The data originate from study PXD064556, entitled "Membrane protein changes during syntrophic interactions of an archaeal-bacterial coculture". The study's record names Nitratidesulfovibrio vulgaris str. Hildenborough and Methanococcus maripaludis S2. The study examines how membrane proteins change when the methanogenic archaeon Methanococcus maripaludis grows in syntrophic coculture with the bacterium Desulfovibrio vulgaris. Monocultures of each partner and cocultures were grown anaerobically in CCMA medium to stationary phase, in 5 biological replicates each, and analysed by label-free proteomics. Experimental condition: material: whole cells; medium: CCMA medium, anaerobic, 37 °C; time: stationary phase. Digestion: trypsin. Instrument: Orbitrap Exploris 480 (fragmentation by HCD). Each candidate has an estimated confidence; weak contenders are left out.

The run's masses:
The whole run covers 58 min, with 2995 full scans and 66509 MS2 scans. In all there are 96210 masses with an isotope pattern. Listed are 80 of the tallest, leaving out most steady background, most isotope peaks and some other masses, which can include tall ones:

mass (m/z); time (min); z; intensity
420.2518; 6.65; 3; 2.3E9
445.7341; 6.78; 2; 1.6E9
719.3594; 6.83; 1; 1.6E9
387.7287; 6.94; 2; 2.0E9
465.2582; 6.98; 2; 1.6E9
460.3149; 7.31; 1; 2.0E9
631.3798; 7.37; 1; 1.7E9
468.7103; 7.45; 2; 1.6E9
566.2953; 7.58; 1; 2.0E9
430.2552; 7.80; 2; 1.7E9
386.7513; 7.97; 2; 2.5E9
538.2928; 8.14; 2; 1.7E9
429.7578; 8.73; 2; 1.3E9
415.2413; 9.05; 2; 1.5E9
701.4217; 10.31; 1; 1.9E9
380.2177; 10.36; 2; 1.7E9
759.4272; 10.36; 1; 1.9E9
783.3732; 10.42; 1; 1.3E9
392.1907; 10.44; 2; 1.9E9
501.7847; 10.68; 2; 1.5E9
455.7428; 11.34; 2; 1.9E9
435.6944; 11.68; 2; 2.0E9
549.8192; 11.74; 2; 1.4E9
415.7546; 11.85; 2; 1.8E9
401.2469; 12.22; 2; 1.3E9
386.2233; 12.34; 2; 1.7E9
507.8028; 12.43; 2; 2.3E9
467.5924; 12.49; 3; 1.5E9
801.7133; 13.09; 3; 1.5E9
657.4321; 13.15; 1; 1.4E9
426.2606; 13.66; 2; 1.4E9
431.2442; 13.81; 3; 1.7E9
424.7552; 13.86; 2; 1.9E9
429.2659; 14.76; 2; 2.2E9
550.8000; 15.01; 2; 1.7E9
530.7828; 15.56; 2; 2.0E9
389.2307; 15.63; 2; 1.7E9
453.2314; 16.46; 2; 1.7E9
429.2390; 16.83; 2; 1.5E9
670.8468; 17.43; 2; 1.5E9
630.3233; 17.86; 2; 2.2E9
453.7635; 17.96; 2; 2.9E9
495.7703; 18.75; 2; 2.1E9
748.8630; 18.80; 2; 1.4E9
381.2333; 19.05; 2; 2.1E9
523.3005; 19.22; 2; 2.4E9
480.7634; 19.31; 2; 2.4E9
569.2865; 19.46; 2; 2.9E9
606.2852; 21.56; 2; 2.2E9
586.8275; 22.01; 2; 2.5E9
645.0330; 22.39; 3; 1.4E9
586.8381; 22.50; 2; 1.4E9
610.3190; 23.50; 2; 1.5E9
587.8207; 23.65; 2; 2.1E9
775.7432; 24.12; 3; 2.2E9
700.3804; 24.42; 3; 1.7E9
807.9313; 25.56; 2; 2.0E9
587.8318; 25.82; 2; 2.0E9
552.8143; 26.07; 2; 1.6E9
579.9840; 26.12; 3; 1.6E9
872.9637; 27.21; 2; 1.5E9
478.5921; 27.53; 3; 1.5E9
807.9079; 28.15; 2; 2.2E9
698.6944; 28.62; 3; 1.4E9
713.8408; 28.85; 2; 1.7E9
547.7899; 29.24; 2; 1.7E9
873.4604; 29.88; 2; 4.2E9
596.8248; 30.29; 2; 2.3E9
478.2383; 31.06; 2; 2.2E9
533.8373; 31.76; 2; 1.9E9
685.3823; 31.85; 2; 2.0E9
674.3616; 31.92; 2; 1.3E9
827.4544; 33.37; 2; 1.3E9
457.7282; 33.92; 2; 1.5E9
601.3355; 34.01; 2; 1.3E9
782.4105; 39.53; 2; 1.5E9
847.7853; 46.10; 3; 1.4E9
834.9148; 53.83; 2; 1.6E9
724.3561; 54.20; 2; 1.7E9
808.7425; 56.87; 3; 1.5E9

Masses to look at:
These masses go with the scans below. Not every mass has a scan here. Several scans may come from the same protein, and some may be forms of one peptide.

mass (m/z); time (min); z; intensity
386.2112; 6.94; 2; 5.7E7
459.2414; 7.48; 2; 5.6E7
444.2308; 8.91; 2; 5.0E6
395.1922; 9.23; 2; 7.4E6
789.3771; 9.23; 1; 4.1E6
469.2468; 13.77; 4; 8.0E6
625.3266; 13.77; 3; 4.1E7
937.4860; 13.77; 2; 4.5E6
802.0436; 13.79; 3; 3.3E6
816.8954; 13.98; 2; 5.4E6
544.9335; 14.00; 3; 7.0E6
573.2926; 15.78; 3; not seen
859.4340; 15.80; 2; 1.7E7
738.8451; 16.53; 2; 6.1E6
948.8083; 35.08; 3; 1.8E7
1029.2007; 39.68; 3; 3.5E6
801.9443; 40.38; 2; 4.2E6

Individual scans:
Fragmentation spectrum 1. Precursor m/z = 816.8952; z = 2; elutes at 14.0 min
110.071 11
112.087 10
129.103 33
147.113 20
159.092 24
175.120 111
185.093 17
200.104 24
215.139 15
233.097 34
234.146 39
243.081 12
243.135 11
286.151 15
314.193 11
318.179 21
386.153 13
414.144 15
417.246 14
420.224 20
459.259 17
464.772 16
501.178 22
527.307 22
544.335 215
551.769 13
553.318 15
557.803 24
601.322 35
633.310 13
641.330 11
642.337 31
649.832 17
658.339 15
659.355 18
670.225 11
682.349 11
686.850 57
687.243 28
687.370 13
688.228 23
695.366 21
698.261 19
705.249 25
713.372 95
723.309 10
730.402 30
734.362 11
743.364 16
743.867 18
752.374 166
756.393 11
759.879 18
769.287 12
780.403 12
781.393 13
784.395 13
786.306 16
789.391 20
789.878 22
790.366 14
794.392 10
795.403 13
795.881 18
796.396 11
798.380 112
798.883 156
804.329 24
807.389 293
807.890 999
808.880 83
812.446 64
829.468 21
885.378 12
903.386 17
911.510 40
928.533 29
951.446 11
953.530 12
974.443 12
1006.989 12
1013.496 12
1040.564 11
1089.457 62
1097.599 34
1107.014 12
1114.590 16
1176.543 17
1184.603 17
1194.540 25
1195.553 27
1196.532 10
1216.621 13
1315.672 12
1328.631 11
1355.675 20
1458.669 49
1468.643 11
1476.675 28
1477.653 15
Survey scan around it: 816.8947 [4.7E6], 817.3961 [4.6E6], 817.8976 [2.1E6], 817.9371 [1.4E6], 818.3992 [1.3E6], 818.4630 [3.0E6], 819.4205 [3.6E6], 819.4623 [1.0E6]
Assignments: 807.890 prec-H2O^2+, 544.335 y4, 752.374 y14^2+, 175.120 y1, 713.372 y6-NH3, 812.446 y7-NH3, 1089.457 b11, 686.850 y13^2+, 1458.669 b14, 911.510 y8-NH3, 601.322 y11^2+, 233.097 a2, 642.337 y5-NH3, 730.402 y6, 928.533 y8, 687.243 b7-H2O, 705.249 b7, 804.329 b8, 557.803 y10^2+, 688.228 b7-NH3, 501.178 b5-H2O, 527.307 y4-NH3, 829.468 y7, 1355.675 y13-NH3, 659.355 y5, 743.867 y14-NH3^2+, 903.386 b9, 649.832 y12-NH3^2+, 1184.603 y11-NH3, 1114.590 y10, 464.772 y8^2+, 786.306 b8-H2O, 743.364 y14-H2O^2+, 658.339 y12^2+, 414.144 b4-H2O, 974.443 b10, 243.081 b2-H2O, 885.378 b9-H2O, 1315.672 y12, 314.193 y2-NH3, 1040.564 y9-NH3, 112.087 immonium R-NH3
First choice: EMGNSGEVVADNVRR - 99%

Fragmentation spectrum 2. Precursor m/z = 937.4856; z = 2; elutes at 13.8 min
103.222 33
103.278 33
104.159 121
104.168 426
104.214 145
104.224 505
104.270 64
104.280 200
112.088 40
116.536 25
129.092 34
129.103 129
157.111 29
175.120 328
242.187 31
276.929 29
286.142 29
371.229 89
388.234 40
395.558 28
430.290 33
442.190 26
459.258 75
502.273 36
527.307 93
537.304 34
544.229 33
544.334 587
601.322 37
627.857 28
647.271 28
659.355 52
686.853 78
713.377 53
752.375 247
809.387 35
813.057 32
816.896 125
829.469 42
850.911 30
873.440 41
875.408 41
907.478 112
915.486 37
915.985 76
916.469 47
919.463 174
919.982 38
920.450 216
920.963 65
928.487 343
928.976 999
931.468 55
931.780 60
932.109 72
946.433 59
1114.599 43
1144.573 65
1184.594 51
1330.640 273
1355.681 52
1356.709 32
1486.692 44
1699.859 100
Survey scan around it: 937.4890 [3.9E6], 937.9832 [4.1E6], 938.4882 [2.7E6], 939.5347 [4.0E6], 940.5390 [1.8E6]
Relative to scan 1, the neutral mass is about 241.18 Da heavier. The peaks in common include that scan's y1, y4, y5, y7, y10, y11^2+, y13^2+ and y14^2+. Shifted by that mass: that scan's b7 to 946.433 (b9 here), b9 to 1144.573 (b11 here), b11 to 1330.640 (b13 here), b14 to 1699.859 (b16 here).
Assignments: 928.976 prec-NH3^2+, 544.334 y4, 928.487 prec-H2O^2+, 175.120 y1, 1330.640 b13, 752.375 y14^2+, 816.896 y15^2+, 1699.859 b16, 527.307 y4-NH3, 371.229 b3, 686.853 y13^2+, 1144.573 b11, 946.433 b9, 713.377 y6-NH3, 1355.681 y13-NH3, 659.355 y5, 1184.594 y11-NH3, 1114.599 y10, 829.469 y7, 112.088 immonium R-NH3, 601.322 y11^2+, 502.273 b4, 430.290 y3, 242.187 b2, 286.142 internal GEV
First choice: LKEMGNSGEVVADNVRR - 98%

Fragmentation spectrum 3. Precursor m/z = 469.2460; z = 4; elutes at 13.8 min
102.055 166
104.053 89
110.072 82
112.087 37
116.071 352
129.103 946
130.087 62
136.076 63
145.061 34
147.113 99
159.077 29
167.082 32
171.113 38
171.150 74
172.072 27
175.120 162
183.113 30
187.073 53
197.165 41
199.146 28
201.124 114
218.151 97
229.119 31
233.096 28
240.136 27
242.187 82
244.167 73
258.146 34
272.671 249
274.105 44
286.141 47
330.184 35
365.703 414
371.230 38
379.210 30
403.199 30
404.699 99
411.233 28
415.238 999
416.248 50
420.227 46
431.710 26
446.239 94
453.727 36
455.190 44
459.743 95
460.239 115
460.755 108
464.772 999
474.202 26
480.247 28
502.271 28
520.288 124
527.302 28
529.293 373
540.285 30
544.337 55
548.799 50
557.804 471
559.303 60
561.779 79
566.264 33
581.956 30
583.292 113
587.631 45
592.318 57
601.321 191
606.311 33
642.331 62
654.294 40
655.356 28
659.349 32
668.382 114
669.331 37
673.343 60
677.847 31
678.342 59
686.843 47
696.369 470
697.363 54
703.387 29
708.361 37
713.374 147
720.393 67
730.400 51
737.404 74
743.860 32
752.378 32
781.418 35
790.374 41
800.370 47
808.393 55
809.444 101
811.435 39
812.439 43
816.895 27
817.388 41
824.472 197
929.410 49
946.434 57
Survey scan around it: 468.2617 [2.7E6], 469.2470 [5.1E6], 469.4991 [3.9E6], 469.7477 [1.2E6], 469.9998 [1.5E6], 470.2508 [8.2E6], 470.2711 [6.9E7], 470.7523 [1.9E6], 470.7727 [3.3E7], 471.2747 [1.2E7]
Same neutral mass as scan 2, in a different charge state and at about the same time. Recurring here: that scan's b3, b4, b9, y1, y4, y11^2+, y14^2+ and y15^2+.
Assignments: 464.772 y8^2+, 415.238 y7^2+, 557.804 y10^2+, 365.703 y6^2+, 529.293 y9^2+, 272.671 y4^2+, 601.321 y11^2+, 102.055 immonium E, 175.120 y1, 713.374 y6-NH3, 520.288 y9-H2O^2+, 201.124 internal EV-CO, 104.053 immonium M, 242.187 b2, 171.150 internal VV-CO, 642.331 y5-NH3, 673.343 b6, 678.342 y13-NH3^2+, 592.318 y11-H2O^2+, 946.434 b9, 544.337 y4, 187.073 internal GE, 730.400 y6, 548.799 y10-H2O^2+, 929.410 b9-NH3, 286.141 internal GEV, 800.370 b8-NH3, 587.631 y16^3+, 274.105 internal SGE, 812.439 y7-NH3, 817.388 b8, 171.113 internal VA, 371.230 b3, 112.087 immonium R-NH3, 330.184 y5^2+, 258.146 internal KE, 145.061 internal SG, 743.860 y14-NH3^2+, 752.378 y14^2+, 677.847 y13-H2O^2+, 229.119 internal EV, 159.077 internal GE-CO, 502.271 b4, 527.302 y4-NH3, 199.146 internal VV, 172.072 internal GN, 240.136 internal KE-H2O, 816.895 y15^2+
First choice: LKEMGNSGEVVADNVRR - 99%

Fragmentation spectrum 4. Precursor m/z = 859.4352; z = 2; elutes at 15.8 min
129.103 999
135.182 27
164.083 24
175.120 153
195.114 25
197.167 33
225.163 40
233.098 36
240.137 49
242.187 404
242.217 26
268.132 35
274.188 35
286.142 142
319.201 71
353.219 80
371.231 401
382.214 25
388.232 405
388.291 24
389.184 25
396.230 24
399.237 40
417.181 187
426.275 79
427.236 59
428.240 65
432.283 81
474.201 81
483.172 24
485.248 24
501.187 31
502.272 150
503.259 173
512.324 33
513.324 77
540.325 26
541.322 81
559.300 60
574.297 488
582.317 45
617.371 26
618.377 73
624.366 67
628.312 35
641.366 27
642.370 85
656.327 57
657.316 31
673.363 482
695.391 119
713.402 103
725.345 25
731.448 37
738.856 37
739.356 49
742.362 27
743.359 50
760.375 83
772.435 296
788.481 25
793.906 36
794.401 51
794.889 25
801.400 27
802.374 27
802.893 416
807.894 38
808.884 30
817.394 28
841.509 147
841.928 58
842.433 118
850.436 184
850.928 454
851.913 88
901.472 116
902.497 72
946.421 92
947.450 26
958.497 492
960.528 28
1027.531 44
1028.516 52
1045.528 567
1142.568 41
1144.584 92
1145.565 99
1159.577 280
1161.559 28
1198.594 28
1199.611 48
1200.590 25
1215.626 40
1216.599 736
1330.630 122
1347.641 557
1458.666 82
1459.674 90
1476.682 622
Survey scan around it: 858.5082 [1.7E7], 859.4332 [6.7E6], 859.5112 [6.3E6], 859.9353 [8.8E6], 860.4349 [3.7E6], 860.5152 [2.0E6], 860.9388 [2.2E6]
Compared with scan 3, this peptide measures about 156.10 Da lighter. Shared peaks include scan 3's b2, b3, b4, b8 and y1. Moved by the same mass: scan 3's y4 to 388.232 (y3 here), y6 to 574.297 (y5 here).
Assignments: 1216.599 y12, 1476.682 y14, 1045.528 y10, 1347.641 y13, 958.497 y9, 574.297 y5, 673.363 y6, 850.928 prec-NH3^2+, 802.893 y15^2+, 388.232 y3, 242.187 b2, 371.231 b3, 772.435 y7, 1159.577 y11, 850.436 prec-H2O^2+, 503.259 y4, 175.120 y1, 502.272 b4, 286.142 internal GEV, 1330.630 b13, 901.472 y8, 1144.584 b11, 1459.674 y14-H2O 13C, 760.375 b7, 1458.666 y14-H2O, 353.219 b3-H2O, 559.300 b5, 1028.516 y10-NH3, 1027.531 y10-H2O, 225.163 b2-NH3, 274.188 y2, 268.132 internal GEV-H2O, 657.316 b13-NH3^2+, 1198.594 b12-NH3, 817.394 b8, 742.362 b7-H2O, 389.184 internal KEM, 485.248 b4-NH3
First choice: LKEMGNSGEVVADNVR - 99%

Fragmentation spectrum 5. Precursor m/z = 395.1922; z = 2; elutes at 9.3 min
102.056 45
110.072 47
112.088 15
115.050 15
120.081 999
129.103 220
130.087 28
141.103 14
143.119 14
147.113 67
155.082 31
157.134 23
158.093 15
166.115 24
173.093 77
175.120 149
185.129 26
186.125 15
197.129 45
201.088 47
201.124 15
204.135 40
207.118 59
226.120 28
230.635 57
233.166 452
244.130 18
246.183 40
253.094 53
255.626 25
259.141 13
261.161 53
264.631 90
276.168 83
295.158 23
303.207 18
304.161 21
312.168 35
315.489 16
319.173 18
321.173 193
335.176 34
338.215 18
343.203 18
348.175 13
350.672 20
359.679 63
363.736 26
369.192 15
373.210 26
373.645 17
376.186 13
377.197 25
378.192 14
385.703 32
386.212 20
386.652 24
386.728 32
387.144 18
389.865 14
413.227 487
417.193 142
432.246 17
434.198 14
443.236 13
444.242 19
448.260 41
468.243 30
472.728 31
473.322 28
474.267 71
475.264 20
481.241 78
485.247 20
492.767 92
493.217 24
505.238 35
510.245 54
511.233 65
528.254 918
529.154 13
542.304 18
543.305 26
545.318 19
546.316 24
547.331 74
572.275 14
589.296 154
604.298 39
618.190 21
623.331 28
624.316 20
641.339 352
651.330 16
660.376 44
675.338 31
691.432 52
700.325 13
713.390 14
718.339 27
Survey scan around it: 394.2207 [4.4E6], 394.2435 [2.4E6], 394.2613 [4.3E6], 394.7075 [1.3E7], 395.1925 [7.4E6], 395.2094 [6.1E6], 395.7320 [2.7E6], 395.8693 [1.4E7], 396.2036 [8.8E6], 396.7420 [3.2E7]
Assignments: 589.296 y5, 175.120 y1, 173.093 a2, 474.267 y4, 359.679 y6^2+, 201.088 b2, 102.056 immonium E, 718.339 y6, 304.161 y2, 350.672 y6-H2O^2+, 158.093 y1-NH3, 112.088 immonium R-NH3, 572.275 y5-NH3, 700.325 y6-H2O
First choice: AEDGLER - 90%

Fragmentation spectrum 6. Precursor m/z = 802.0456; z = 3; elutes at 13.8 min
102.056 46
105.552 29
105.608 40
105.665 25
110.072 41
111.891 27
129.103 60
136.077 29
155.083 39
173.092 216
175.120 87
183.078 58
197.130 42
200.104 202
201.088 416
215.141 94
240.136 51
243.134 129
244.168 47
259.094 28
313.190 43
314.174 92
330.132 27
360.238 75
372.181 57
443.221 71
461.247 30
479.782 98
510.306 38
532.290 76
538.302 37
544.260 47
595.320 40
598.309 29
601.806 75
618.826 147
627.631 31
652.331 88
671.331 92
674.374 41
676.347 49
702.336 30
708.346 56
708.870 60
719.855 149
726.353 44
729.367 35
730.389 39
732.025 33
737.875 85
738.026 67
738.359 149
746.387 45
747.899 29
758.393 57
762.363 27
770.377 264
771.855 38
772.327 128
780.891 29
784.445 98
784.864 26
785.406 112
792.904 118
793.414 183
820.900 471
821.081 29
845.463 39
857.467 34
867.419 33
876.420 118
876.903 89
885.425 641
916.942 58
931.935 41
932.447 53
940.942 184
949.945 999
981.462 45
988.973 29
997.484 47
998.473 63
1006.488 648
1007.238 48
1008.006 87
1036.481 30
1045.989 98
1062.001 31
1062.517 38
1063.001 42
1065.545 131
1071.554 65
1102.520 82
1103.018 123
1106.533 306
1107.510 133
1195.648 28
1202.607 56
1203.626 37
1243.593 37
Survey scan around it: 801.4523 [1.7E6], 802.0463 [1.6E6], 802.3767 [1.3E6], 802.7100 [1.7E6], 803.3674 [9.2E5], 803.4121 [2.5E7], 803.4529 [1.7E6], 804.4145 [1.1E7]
Assignments: no ion series assigned
First choice: no reliable match
Some peaks fit a peptide that may have been co-isolated: SVLTHGYVVDGDGRK, 2+, precursor 801.92. Ions: 360.238 y3, 538.302 b5, 595.320 b6, 1071.554 b10, 1243.593 b12

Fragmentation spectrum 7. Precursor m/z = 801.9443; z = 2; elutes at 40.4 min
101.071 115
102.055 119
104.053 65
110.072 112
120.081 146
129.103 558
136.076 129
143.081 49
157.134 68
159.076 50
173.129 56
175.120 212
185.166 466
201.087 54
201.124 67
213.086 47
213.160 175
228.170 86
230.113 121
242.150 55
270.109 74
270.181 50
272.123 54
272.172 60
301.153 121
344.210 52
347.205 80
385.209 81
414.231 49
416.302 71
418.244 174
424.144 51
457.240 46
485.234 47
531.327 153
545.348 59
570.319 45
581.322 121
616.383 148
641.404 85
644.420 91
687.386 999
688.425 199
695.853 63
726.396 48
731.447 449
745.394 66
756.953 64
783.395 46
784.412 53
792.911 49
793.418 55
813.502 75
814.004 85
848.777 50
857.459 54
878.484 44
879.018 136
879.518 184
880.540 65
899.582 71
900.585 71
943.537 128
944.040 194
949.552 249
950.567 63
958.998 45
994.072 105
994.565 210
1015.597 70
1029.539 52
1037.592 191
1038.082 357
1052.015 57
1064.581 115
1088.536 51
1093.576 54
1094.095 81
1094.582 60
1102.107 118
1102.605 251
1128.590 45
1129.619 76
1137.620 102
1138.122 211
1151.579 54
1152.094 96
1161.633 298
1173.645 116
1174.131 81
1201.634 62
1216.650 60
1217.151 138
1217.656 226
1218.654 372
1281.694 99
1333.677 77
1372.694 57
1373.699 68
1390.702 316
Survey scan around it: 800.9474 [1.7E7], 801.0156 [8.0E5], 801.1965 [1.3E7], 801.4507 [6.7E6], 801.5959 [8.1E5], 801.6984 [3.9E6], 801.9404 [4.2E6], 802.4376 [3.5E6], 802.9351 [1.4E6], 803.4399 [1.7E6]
Assignments: 175.120 y1, 120.081 immonium F, 102.055 immonium E, 1201.634 b10, 242.150 b2, 793.418 prec-NH3^2+, 1088.536 b9
First choice: K[Acetyl]AEDGLERFLRAR - 25%
Probable second peptide in the scan: LVGDGPDFASLLATAR, 2+, precursor 801.93. Ions: 213.160 b2, 270.181 b3, 347.205 y3, 385.209 b4, 418.244 y4, 531.327 y5, 949.552 y9, 1161.633 y11, 1218.654 y12, 1333.677 y13, 1390.702 y14

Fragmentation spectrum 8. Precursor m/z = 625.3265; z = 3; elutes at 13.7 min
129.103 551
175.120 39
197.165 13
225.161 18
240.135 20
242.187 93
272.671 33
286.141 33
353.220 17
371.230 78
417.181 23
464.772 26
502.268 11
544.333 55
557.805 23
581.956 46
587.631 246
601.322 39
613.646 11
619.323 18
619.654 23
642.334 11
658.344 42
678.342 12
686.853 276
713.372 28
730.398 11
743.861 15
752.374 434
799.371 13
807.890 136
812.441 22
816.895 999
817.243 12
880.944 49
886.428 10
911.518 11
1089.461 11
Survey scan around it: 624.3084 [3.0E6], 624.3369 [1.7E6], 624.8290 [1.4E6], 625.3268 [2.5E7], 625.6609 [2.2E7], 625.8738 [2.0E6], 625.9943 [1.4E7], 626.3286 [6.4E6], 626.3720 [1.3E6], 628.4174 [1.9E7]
The same neutral mass as scan 2, at another charge and at about the same time. Recurring here: scan 2's b3, b4, y1, y4, y11^2+, y13^2+, y14^2+ and y15^2+.
Assignments: 816.895 y15^2+, 752.374 y14^2+, 686.853 y13^2+, 587.631 y16^3+, 807.890 y15-H2O^2+, 242.187 b2, 371.230 b3, 544.333 y4, 880.944 y16^2+, 658.344 y12^2+, 601.322 y11^2+, 175.120 y1, 286.141 internal GEV, 272.671 y4^2+, 713.372 y6-NH3, 464.772 y8^2+, 619.654 prec-NH3^3+, 557.805 y10^2+, 812.441 y7-NH3, 225.161 b2-NH3, 619.323 prec-H2O^3+, 353.220 b3-H2O, 743.861 y14-NH3^2+, 678.342 y13-NH3^2+, 642.334 y5-NH3, 502.268 b4, 911.518 y8-NH3, 730.398 y6
First choice: LKEMGNSGEVVADNVRR - 99%

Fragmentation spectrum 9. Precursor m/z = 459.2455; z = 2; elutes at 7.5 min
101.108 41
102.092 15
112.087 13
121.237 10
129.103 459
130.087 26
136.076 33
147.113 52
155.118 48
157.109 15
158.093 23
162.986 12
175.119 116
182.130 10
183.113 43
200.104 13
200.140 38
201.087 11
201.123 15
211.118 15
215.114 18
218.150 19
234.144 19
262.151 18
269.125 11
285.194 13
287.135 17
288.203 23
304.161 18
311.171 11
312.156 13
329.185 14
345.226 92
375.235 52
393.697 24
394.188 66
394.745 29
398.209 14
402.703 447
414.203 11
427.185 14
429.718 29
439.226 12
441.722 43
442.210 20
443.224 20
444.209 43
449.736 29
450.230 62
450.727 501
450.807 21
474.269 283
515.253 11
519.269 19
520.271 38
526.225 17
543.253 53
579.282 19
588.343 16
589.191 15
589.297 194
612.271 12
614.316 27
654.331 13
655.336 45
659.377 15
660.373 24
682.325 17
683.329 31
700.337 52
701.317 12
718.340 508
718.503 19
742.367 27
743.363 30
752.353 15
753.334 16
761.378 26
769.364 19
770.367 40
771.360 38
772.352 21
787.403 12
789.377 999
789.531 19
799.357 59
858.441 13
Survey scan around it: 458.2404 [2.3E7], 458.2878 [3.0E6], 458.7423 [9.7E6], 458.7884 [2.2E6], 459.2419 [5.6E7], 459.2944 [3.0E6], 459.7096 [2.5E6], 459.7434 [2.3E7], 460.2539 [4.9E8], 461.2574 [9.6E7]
Against scan 5, this peptide measures about 128.11 Da heavier. Recurring here: scan 5's y1, y2, y4, y5 and y6.
Assignments: 789.377 y7, 718.340 y6, 450.727 prec-NH3^2+, 474.269 y4, 589.297 y5, 175.119 y1, 450.230 prec-H2O^2+, 700.337 y6-H2O, 183.113 b2-NH3, 444.209 b4, 101.108 a1, 200.140 b2, 771.360 y7-H2O, 743.363 b7, 614.316 b6, 158.093 y1-NH3, 772.352 y7-NH3, 304.161 y2, 287.135 y2-NH3, 157.109 y1-H2O, 329.185 b3, 427.185 b4-NH3, 112.087 immonium R-NH3, 312.156 b3-NH3, 701.317 y6-NH3, 311.171 b3-H2O, 201.087 internal AE, 182.130 b2-H2O
First choice: KAEDGLER - 90%

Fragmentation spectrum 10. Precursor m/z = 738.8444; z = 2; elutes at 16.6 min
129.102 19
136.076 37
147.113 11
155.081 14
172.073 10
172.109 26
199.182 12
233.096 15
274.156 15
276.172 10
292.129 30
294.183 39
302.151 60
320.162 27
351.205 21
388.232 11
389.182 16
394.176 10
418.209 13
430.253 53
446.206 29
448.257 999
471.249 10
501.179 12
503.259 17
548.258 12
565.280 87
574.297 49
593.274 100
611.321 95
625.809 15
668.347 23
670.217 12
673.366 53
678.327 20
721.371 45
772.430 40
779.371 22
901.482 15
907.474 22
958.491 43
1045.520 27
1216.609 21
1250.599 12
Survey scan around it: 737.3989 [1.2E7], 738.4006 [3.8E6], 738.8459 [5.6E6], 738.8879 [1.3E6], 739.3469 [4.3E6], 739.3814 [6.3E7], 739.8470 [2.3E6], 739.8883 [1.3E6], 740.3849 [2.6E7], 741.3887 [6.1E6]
Compared with scan 1, the neutral mass is about 156.10 Da lighter. Shifted by that mass: scan 1's y4 to 388.232 (y3 here), y5 to 503.259 (y4 here), y6 to 574.297 (y5 here), y7 to 673.366 (y6 here), y8 to 772.430 (y7 here).
Assignments: 673.366 y6, 574.297 y5, 958.491 y9, 772.430 y7, 1045.520 y10, 1216.609 y12, 503.259 y4, 233.096 a2, 901.482 y8, 501.179 b5-H2O, 388.232 y3
First choice: EMGNSGEVVADNVR - 90%
Probable second peptide in the scan: IIDEVKTPQDRY, 2+, precursor 738.89. Ions: 471.249 b4, 678.327 y5, 779.371 y6, 1250.599 y10

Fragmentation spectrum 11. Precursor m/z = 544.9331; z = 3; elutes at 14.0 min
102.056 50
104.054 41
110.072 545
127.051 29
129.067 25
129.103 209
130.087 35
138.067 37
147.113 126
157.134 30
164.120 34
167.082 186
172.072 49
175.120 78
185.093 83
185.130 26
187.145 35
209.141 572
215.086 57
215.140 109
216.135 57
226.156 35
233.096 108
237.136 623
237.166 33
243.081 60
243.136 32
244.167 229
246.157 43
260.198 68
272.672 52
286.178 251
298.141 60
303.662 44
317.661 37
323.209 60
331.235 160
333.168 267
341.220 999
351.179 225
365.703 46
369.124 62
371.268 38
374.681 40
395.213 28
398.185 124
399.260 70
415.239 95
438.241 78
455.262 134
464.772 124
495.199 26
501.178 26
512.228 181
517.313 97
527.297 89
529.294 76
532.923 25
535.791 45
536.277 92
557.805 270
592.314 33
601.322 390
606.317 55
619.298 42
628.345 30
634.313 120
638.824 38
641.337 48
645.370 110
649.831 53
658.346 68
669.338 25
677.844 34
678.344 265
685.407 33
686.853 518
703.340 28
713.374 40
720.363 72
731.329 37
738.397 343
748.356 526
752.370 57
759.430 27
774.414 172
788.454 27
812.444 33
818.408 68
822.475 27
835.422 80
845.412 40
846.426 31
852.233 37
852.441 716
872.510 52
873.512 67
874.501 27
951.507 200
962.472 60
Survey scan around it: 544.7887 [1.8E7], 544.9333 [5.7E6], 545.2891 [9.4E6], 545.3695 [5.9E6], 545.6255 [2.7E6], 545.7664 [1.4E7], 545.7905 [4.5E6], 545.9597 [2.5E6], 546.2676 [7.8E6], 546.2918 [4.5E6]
The same neutral mass as scan 1, at another charge and at about the same time. Shared peaks include that scan's y1, y8^2+, y10^2+, y11^2+, y12^2+, y13^2+ and y14^2+.
Assignments: 686.853 y13^2+, 601.322 y11^2+, 557.805 y10^2+, 678.344 y13-NH3^2+, 464.772 y8^2+, 233.096 a2, 415.239 y7^2+, 175.120 y1, 529.294 y9^2+, 658.346 y12^2+, 243.081 b2-H2O, 752.370 y14^2+, 649.831 y12-NH3^2+, 272.672 y4^2+, 102.056 a1, 365.703 y6^2+, 104.054 immonium M, 713.374 y6-NH3, 677.844 y13-H2O^2+, 592.314 y11-H2O^2+, 812.444 y7-NH3, 501.178 b5-H2O
First choice: EMGNSGEVVADNVRR - 99%
Probable second peptide in the scan: HVNPWNPPK, 2+, precursor 544.79. Ions: 147.113 y1, 237.136 b2, 244.167 y2, 341.220 y3, 351.179 b3, 455.262 y4, 634.313 b5, 738.397 y6, 748.356 b6, 845.412 b7, 852.441 y7, 951.507 y8

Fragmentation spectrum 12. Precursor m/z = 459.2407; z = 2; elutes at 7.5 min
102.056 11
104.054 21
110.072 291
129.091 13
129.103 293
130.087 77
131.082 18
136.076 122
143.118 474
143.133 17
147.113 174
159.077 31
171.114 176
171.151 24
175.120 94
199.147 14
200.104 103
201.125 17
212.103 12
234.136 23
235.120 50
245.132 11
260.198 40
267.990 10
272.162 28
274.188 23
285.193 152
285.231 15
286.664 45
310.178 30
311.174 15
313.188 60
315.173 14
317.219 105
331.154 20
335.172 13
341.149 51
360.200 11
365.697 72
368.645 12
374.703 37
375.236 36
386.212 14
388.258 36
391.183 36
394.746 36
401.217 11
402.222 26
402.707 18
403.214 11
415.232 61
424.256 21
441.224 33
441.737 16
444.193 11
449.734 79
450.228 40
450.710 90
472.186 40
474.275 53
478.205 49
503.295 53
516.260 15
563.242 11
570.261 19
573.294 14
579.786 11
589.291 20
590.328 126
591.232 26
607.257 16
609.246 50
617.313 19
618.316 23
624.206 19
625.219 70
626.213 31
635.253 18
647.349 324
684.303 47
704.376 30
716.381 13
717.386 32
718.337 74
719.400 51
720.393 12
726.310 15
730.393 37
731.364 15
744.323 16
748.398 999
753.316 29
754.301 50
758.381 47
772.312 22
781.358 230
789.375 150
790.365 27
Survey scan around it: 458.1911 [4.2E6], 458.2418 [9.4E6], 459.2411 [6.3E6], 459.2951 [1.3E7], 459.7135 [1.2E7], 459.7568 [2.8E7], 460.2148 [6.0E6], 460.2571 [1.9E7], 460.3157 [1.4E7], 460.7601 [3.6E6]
Same precursor as scan 9 and at about the same time. The peaks in common include that scan's y1, y4, y5, y6 and y7.
Assignments: 789.375 y7, 175.120 y1, 718.337 y6, 474.275 y4, 450.228 prec-H2O^2+, 589.291 y5, 311.174 b3-H2O, 102.056 immonium E
First choice: KAEDGLER - 90%
Probable second peptide in the scan: HPNEMYK, 2+, precursor 459.71. Ions: 147.113 y1, 235.120 b2, 310.178 y2, 478.205 b4, 570.261 y4, 609.246 b5, 684.303 y5, 772.312 b6, 781.358 y6

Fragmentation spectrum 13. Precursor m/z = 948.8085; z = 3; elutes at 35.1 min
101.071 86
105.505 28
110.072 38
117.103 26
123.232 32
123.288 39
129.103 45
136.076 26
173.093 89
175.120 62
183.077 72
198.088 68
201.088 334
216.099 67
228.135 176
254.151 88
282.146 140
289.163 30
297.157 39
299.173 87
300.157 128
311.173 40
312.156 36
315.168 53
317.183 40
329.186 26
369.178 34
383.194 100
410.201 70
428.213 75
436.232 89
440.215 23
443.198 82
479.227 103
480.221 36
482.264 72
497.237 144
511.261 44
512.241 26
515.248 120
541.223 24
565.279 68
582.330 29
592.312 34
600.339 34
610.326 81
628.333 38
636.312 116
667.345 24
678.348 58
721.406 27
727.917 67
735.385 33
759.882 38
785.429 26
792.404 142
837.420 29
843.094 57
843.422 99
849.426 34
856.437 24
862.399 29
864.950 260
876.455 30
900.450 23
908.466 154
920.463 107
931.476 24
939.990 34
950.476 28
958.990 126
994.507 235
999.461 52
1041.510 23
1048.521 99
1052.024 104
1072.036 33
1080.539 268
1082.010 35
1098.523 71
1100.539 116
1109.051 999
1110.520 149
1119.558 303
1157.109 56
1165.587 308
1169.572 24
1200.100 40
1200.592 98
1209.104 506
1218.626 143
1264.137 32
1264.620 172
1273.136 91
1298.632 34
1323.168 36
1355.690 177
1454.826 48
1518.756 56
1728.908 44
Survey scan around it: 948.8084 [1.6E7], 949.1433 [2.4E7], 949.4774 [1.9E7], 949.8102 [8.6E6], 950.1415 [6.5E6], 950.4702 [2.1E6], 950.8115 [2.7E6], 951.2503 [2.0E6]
Assignments: 1109.051 y21^2+, 1209.104 y23^2+, 201.088 b2, 1165.587 y22^2+, 1119.558 y10, 1080.539 y20^2+, 864.950 y15^2+, 994.507 y18^2+, 1355.690 y12, 228.135 internal VQ, 1264.620 y24-NH3^2+, 908.466 y16^2+, 497.237 b5-H2O, 1218.626 y11, 792.404 y7, 282.146 b3-H2O, 300.157 b3, 958.990 y17^2+, 515.248 b5, 1100.539 y21-NH3^2+, 636.312 y5, 920.463 y8, 1052.024 y19^2+, 1048.521 y9, 1200.592 y23-NH3^2+, 1273.136 y24^2+, 173.093 a2, 436.232 y3, 299.173 internal AVQ, 101.071 immonium Q, 610.326 b6-H2O, 428.213 b4, 183.077 b2-H2O, 1098.523 b12-H2O, 410.201 b4-H2O, 565.279 y4, 198.088 internal QS-H2O, 216.099 internal QS, 175.120 y1, 678.348 y12^2+, 1518.756 y13, 315.168 internal VQS, 1728.908 y15, 1200.100 y23-H2O^2+, 311.173 internal QSL-H2O, 297.157 internal VQS-H2O, 110.072 immonium H, 628.333 b6, 759.882 y13^2+, 600.339 a6, 735.385 y6, 1264.137 y24-H2O^2+, 289.163 y2, 950.476 y17-NH3^2+, 136.076 immonium Y, 329.186 internal QSL, 667.345 b7-H2O, 856.437 y15-NH3^2+
First choice: EAVQSLGGDATSPLYHVAQQGVAEFNR - 99%

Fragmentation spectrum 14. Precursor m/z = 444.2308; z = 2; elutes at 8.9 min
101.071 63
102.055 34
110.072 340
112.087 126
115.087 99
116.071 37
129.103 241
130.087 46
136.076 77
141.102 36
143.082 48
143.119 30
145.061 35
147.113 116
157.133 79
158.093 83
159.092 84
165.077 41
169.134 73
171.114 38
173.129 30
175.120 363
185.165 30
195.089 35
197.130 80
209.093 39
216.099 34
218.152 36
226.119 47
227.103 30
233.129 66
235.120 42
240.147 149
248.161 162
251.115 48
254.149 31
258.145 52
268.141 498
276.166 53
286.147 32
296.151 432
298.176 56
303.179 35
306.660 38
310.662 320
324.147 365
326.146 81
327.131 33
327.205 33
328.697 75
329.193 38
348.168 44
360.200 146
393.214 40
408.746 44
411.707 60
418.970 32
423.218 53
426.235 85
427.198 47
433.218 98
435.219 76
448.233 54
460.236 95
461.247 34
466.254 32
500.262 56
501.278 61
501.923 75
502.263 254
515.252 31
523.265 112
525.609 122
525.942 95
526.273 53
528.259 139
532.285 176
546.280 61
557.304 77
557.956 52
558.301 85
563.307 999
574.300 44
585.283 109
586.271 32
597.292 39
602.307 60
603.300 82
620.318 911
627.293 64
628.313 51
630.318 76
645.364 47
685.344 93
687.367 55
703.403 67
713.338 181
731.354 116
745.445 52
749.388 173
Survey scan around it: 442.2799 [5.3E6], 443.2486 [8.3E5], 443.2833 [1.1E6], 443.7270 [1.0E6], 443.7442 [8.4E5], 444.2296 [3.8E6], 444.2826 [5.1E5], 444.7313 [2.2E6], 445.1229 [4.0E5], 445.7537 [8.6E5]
Assignments: no ion series assigned
First choice: unassigned

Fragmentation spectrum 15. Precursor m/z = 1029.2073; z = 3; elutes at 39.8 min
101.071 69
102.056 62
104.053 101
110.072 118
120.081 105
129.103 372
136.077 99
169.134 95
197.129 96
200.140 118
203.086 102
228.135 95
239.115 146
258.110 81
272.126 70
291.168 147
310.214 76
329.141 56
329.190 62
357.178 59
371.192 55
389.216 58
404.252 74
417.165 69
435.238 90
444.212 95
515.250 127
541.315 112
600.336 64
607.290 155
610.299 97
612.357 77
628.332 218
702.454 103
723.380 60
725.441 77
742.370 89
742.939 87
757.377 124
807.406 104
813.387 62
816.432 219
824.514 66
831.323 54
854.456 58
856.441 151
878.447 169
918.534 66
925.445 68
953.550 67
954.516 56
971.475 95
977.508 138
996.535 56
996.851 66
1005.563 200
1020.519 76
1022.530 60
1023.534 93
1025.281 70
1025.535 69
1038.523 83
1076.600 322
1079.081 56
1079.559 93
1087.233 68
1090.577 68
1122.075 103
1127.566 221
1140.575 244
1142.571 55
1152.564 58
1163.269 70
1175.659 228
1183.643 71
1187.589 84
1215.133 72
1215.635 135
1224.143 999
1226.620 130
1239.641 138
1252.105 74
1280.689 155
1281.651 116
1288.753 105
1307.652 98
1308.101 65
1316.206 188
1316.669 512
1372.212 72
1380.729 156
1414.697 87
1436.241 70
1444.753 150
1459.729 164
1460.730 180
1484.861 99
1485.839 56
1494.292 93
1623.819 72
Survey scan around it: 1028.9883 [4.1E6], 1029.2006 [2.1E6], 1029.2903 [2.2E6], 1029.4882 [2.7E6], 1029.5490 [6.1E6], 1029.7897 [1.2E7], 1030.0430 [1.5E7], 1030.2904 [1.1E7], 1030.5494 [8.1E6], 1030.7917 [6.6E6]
Assignments: 129.103 y1-H2O, 1140.575 b23^2+, 628.332 b6, 515.250 b5, 200.140 y3-NH3^2+, 110.072 immonium H, 120.081 immonium F, 136.077 immonium Y, 1023.534 prec-NH3^3+, 1079.559 y19^2+, 742.370 b8, 1020.519 y18-NH3^2+, 101.071 immonium Q, 600.336 a6, 102.056 a1
First choice: EAVQSLGGDATSPLYHVAQQGVAEFNRLK - 45%
Probable second peptide in the scan: MAMTYGYVYVASISMGANK, 2+, precursor 1028.98. Ions: 203.086 b2, 389.216 y4, 607.290 y6, 807.406 y8, 878.447 y9, 977.508 y10, 1239.641 y12, 1459.729 y14

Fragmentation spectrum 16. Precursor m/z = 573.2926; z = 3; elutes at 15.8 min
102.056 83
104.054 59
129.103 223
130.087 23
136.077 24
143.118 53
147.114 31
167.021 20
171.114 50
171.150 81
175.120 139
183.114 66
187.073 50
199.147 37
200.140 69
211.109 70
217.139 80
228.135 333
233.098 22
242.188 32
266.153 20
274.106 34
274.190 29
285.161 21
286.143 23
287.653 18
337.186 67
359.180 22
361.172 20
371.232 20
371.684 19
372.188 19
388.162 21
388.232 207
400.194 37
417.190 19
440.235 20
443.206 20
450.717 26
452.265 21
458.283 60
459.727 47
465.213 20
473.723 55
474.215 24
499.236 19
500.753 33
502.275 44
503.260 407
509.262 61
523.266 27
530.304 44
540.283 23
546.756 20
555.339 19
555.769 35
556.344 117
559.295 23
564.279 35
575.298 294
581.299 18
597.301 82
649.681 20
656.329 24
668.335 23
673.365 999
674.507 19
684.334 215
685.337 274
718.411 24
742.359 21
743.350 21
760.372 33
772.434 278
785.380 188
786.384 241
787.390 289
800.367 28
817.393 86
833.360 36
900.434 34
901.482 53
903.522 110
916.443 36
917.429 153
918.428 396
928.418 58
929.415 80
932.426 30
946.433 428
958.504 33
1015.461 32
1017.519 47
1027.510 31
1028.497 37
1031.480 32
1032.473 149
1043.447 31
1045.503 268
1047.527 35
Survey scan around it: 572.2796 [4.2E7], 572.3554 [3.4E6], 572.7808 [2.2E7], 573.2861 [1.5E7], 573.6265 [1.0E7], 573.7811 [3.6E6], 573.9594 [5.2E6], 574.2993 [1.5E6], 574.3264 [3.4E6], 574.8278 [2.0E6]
The same neutral mass as scan 4, at another charge and at about the same time. The peaks in common include that scan's y1, y2, y3, y4, y6, y7, y8 and y9.
Assignments: 673.365 y6, 946.433 b9, 503.260 y4, 772.434 y7, 1045.503 b10, 388.232 y3, 175.120 y1, 817.393 b8, 102.056 immonium E, 171.150 internal VV-CO, 929.415 b9-NH3, 337.186 y6^2+, 104.054 immonium M, 928.418 b9-H2O, 473.723 b9^2+, 143.118 internal VA-CO, 901.482 y8, 171.114 internal VA, 187.073 internal GE, 502.275 b4, 400.194 b8-H2O^2+, 199.147 internal VV, 1028.497 y10-NH3, 564.279 b11-NH3^2+, 274.106 internal SGE, 958.504 y9, 760.372 b7, 242.188 b2, 1027.510 y10-H2O, 274.190 y2, 800.367 b8-NH3, 523.266 y10^2+, 656.329 y6-NH3, 559.295 b5, 286.143 internal GEV, 742.359 b7-H2O, 743.350 b7-NH3, 371.232 b3, 465.213 b9-NH3^2+, 371.684 b7-H2O^2+, 287.653 y5^2+
First choice: LKEMGNSGEVVADNVR - 98%
Probable second peptide in the scan: LNMTSGTYTR, 2+, precursor 572.28. Ions: 228.135 b2, 359.180 b3, 540.283 y4, 597.301 y5, 684.334 y6, 785.380 y7

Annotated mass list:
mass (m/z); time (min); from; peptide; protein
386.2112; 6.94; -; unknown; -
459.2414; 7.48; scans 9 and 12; KAEDGLER; tolQ-2
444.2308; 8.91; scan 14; unknown; -
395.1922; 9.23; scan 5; AEDGLER; tolQ-2
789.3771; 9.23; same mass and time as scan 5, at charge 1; AEDGLER; tolQ-2
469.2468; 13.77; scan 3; LKEMGNSGEVVADNVRR; tolQ-2
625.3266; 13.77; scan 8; LKEMGNSGEVVADNVRR; tolQ-2
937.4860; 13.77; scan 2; LKEMGNSGEVVADNVRR; tolQ-2
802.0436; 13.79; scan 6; unknown; -
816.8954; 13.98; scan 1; EMGNSGEVVADNVRR; tolQ-2
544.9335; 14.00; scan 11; EMGNSGEVVADNVRR; tolQ-2
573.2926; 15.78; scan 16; LKEMGNSGEVVADNVR; tolQ-2
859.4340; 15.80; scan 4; LKEMGNSGEVVADNVR; tolQ-2
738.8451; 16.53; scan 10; EMGNSGEVVADNVR; tolQ-2
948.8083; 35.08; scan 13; EAVQSLGGDATSPLYHVAQQGVAEFNR; tolQ-2
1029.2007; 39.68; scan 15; EAVQSLGGDATSPLYHVAQQGVAEFNRLK (only a guess); tolQ-2, if the peptide is right
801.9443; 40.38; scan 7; K[Acetyl]AEDGLERFLRAR (only a guess); tolQ-2, if the peptide is right

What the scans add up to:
- Scans 1, 2, 3, 4, 5, 8, 9, 10, 11, 12, 13 and 16: 7 peptides of TolQ protein (tolQ-2, Q726K8, Nitratidesulfovibrio vulgaris). These scans cover residues 47-54 and 63-106 of its 230 residues. Scans 7 and 15 may belong here too.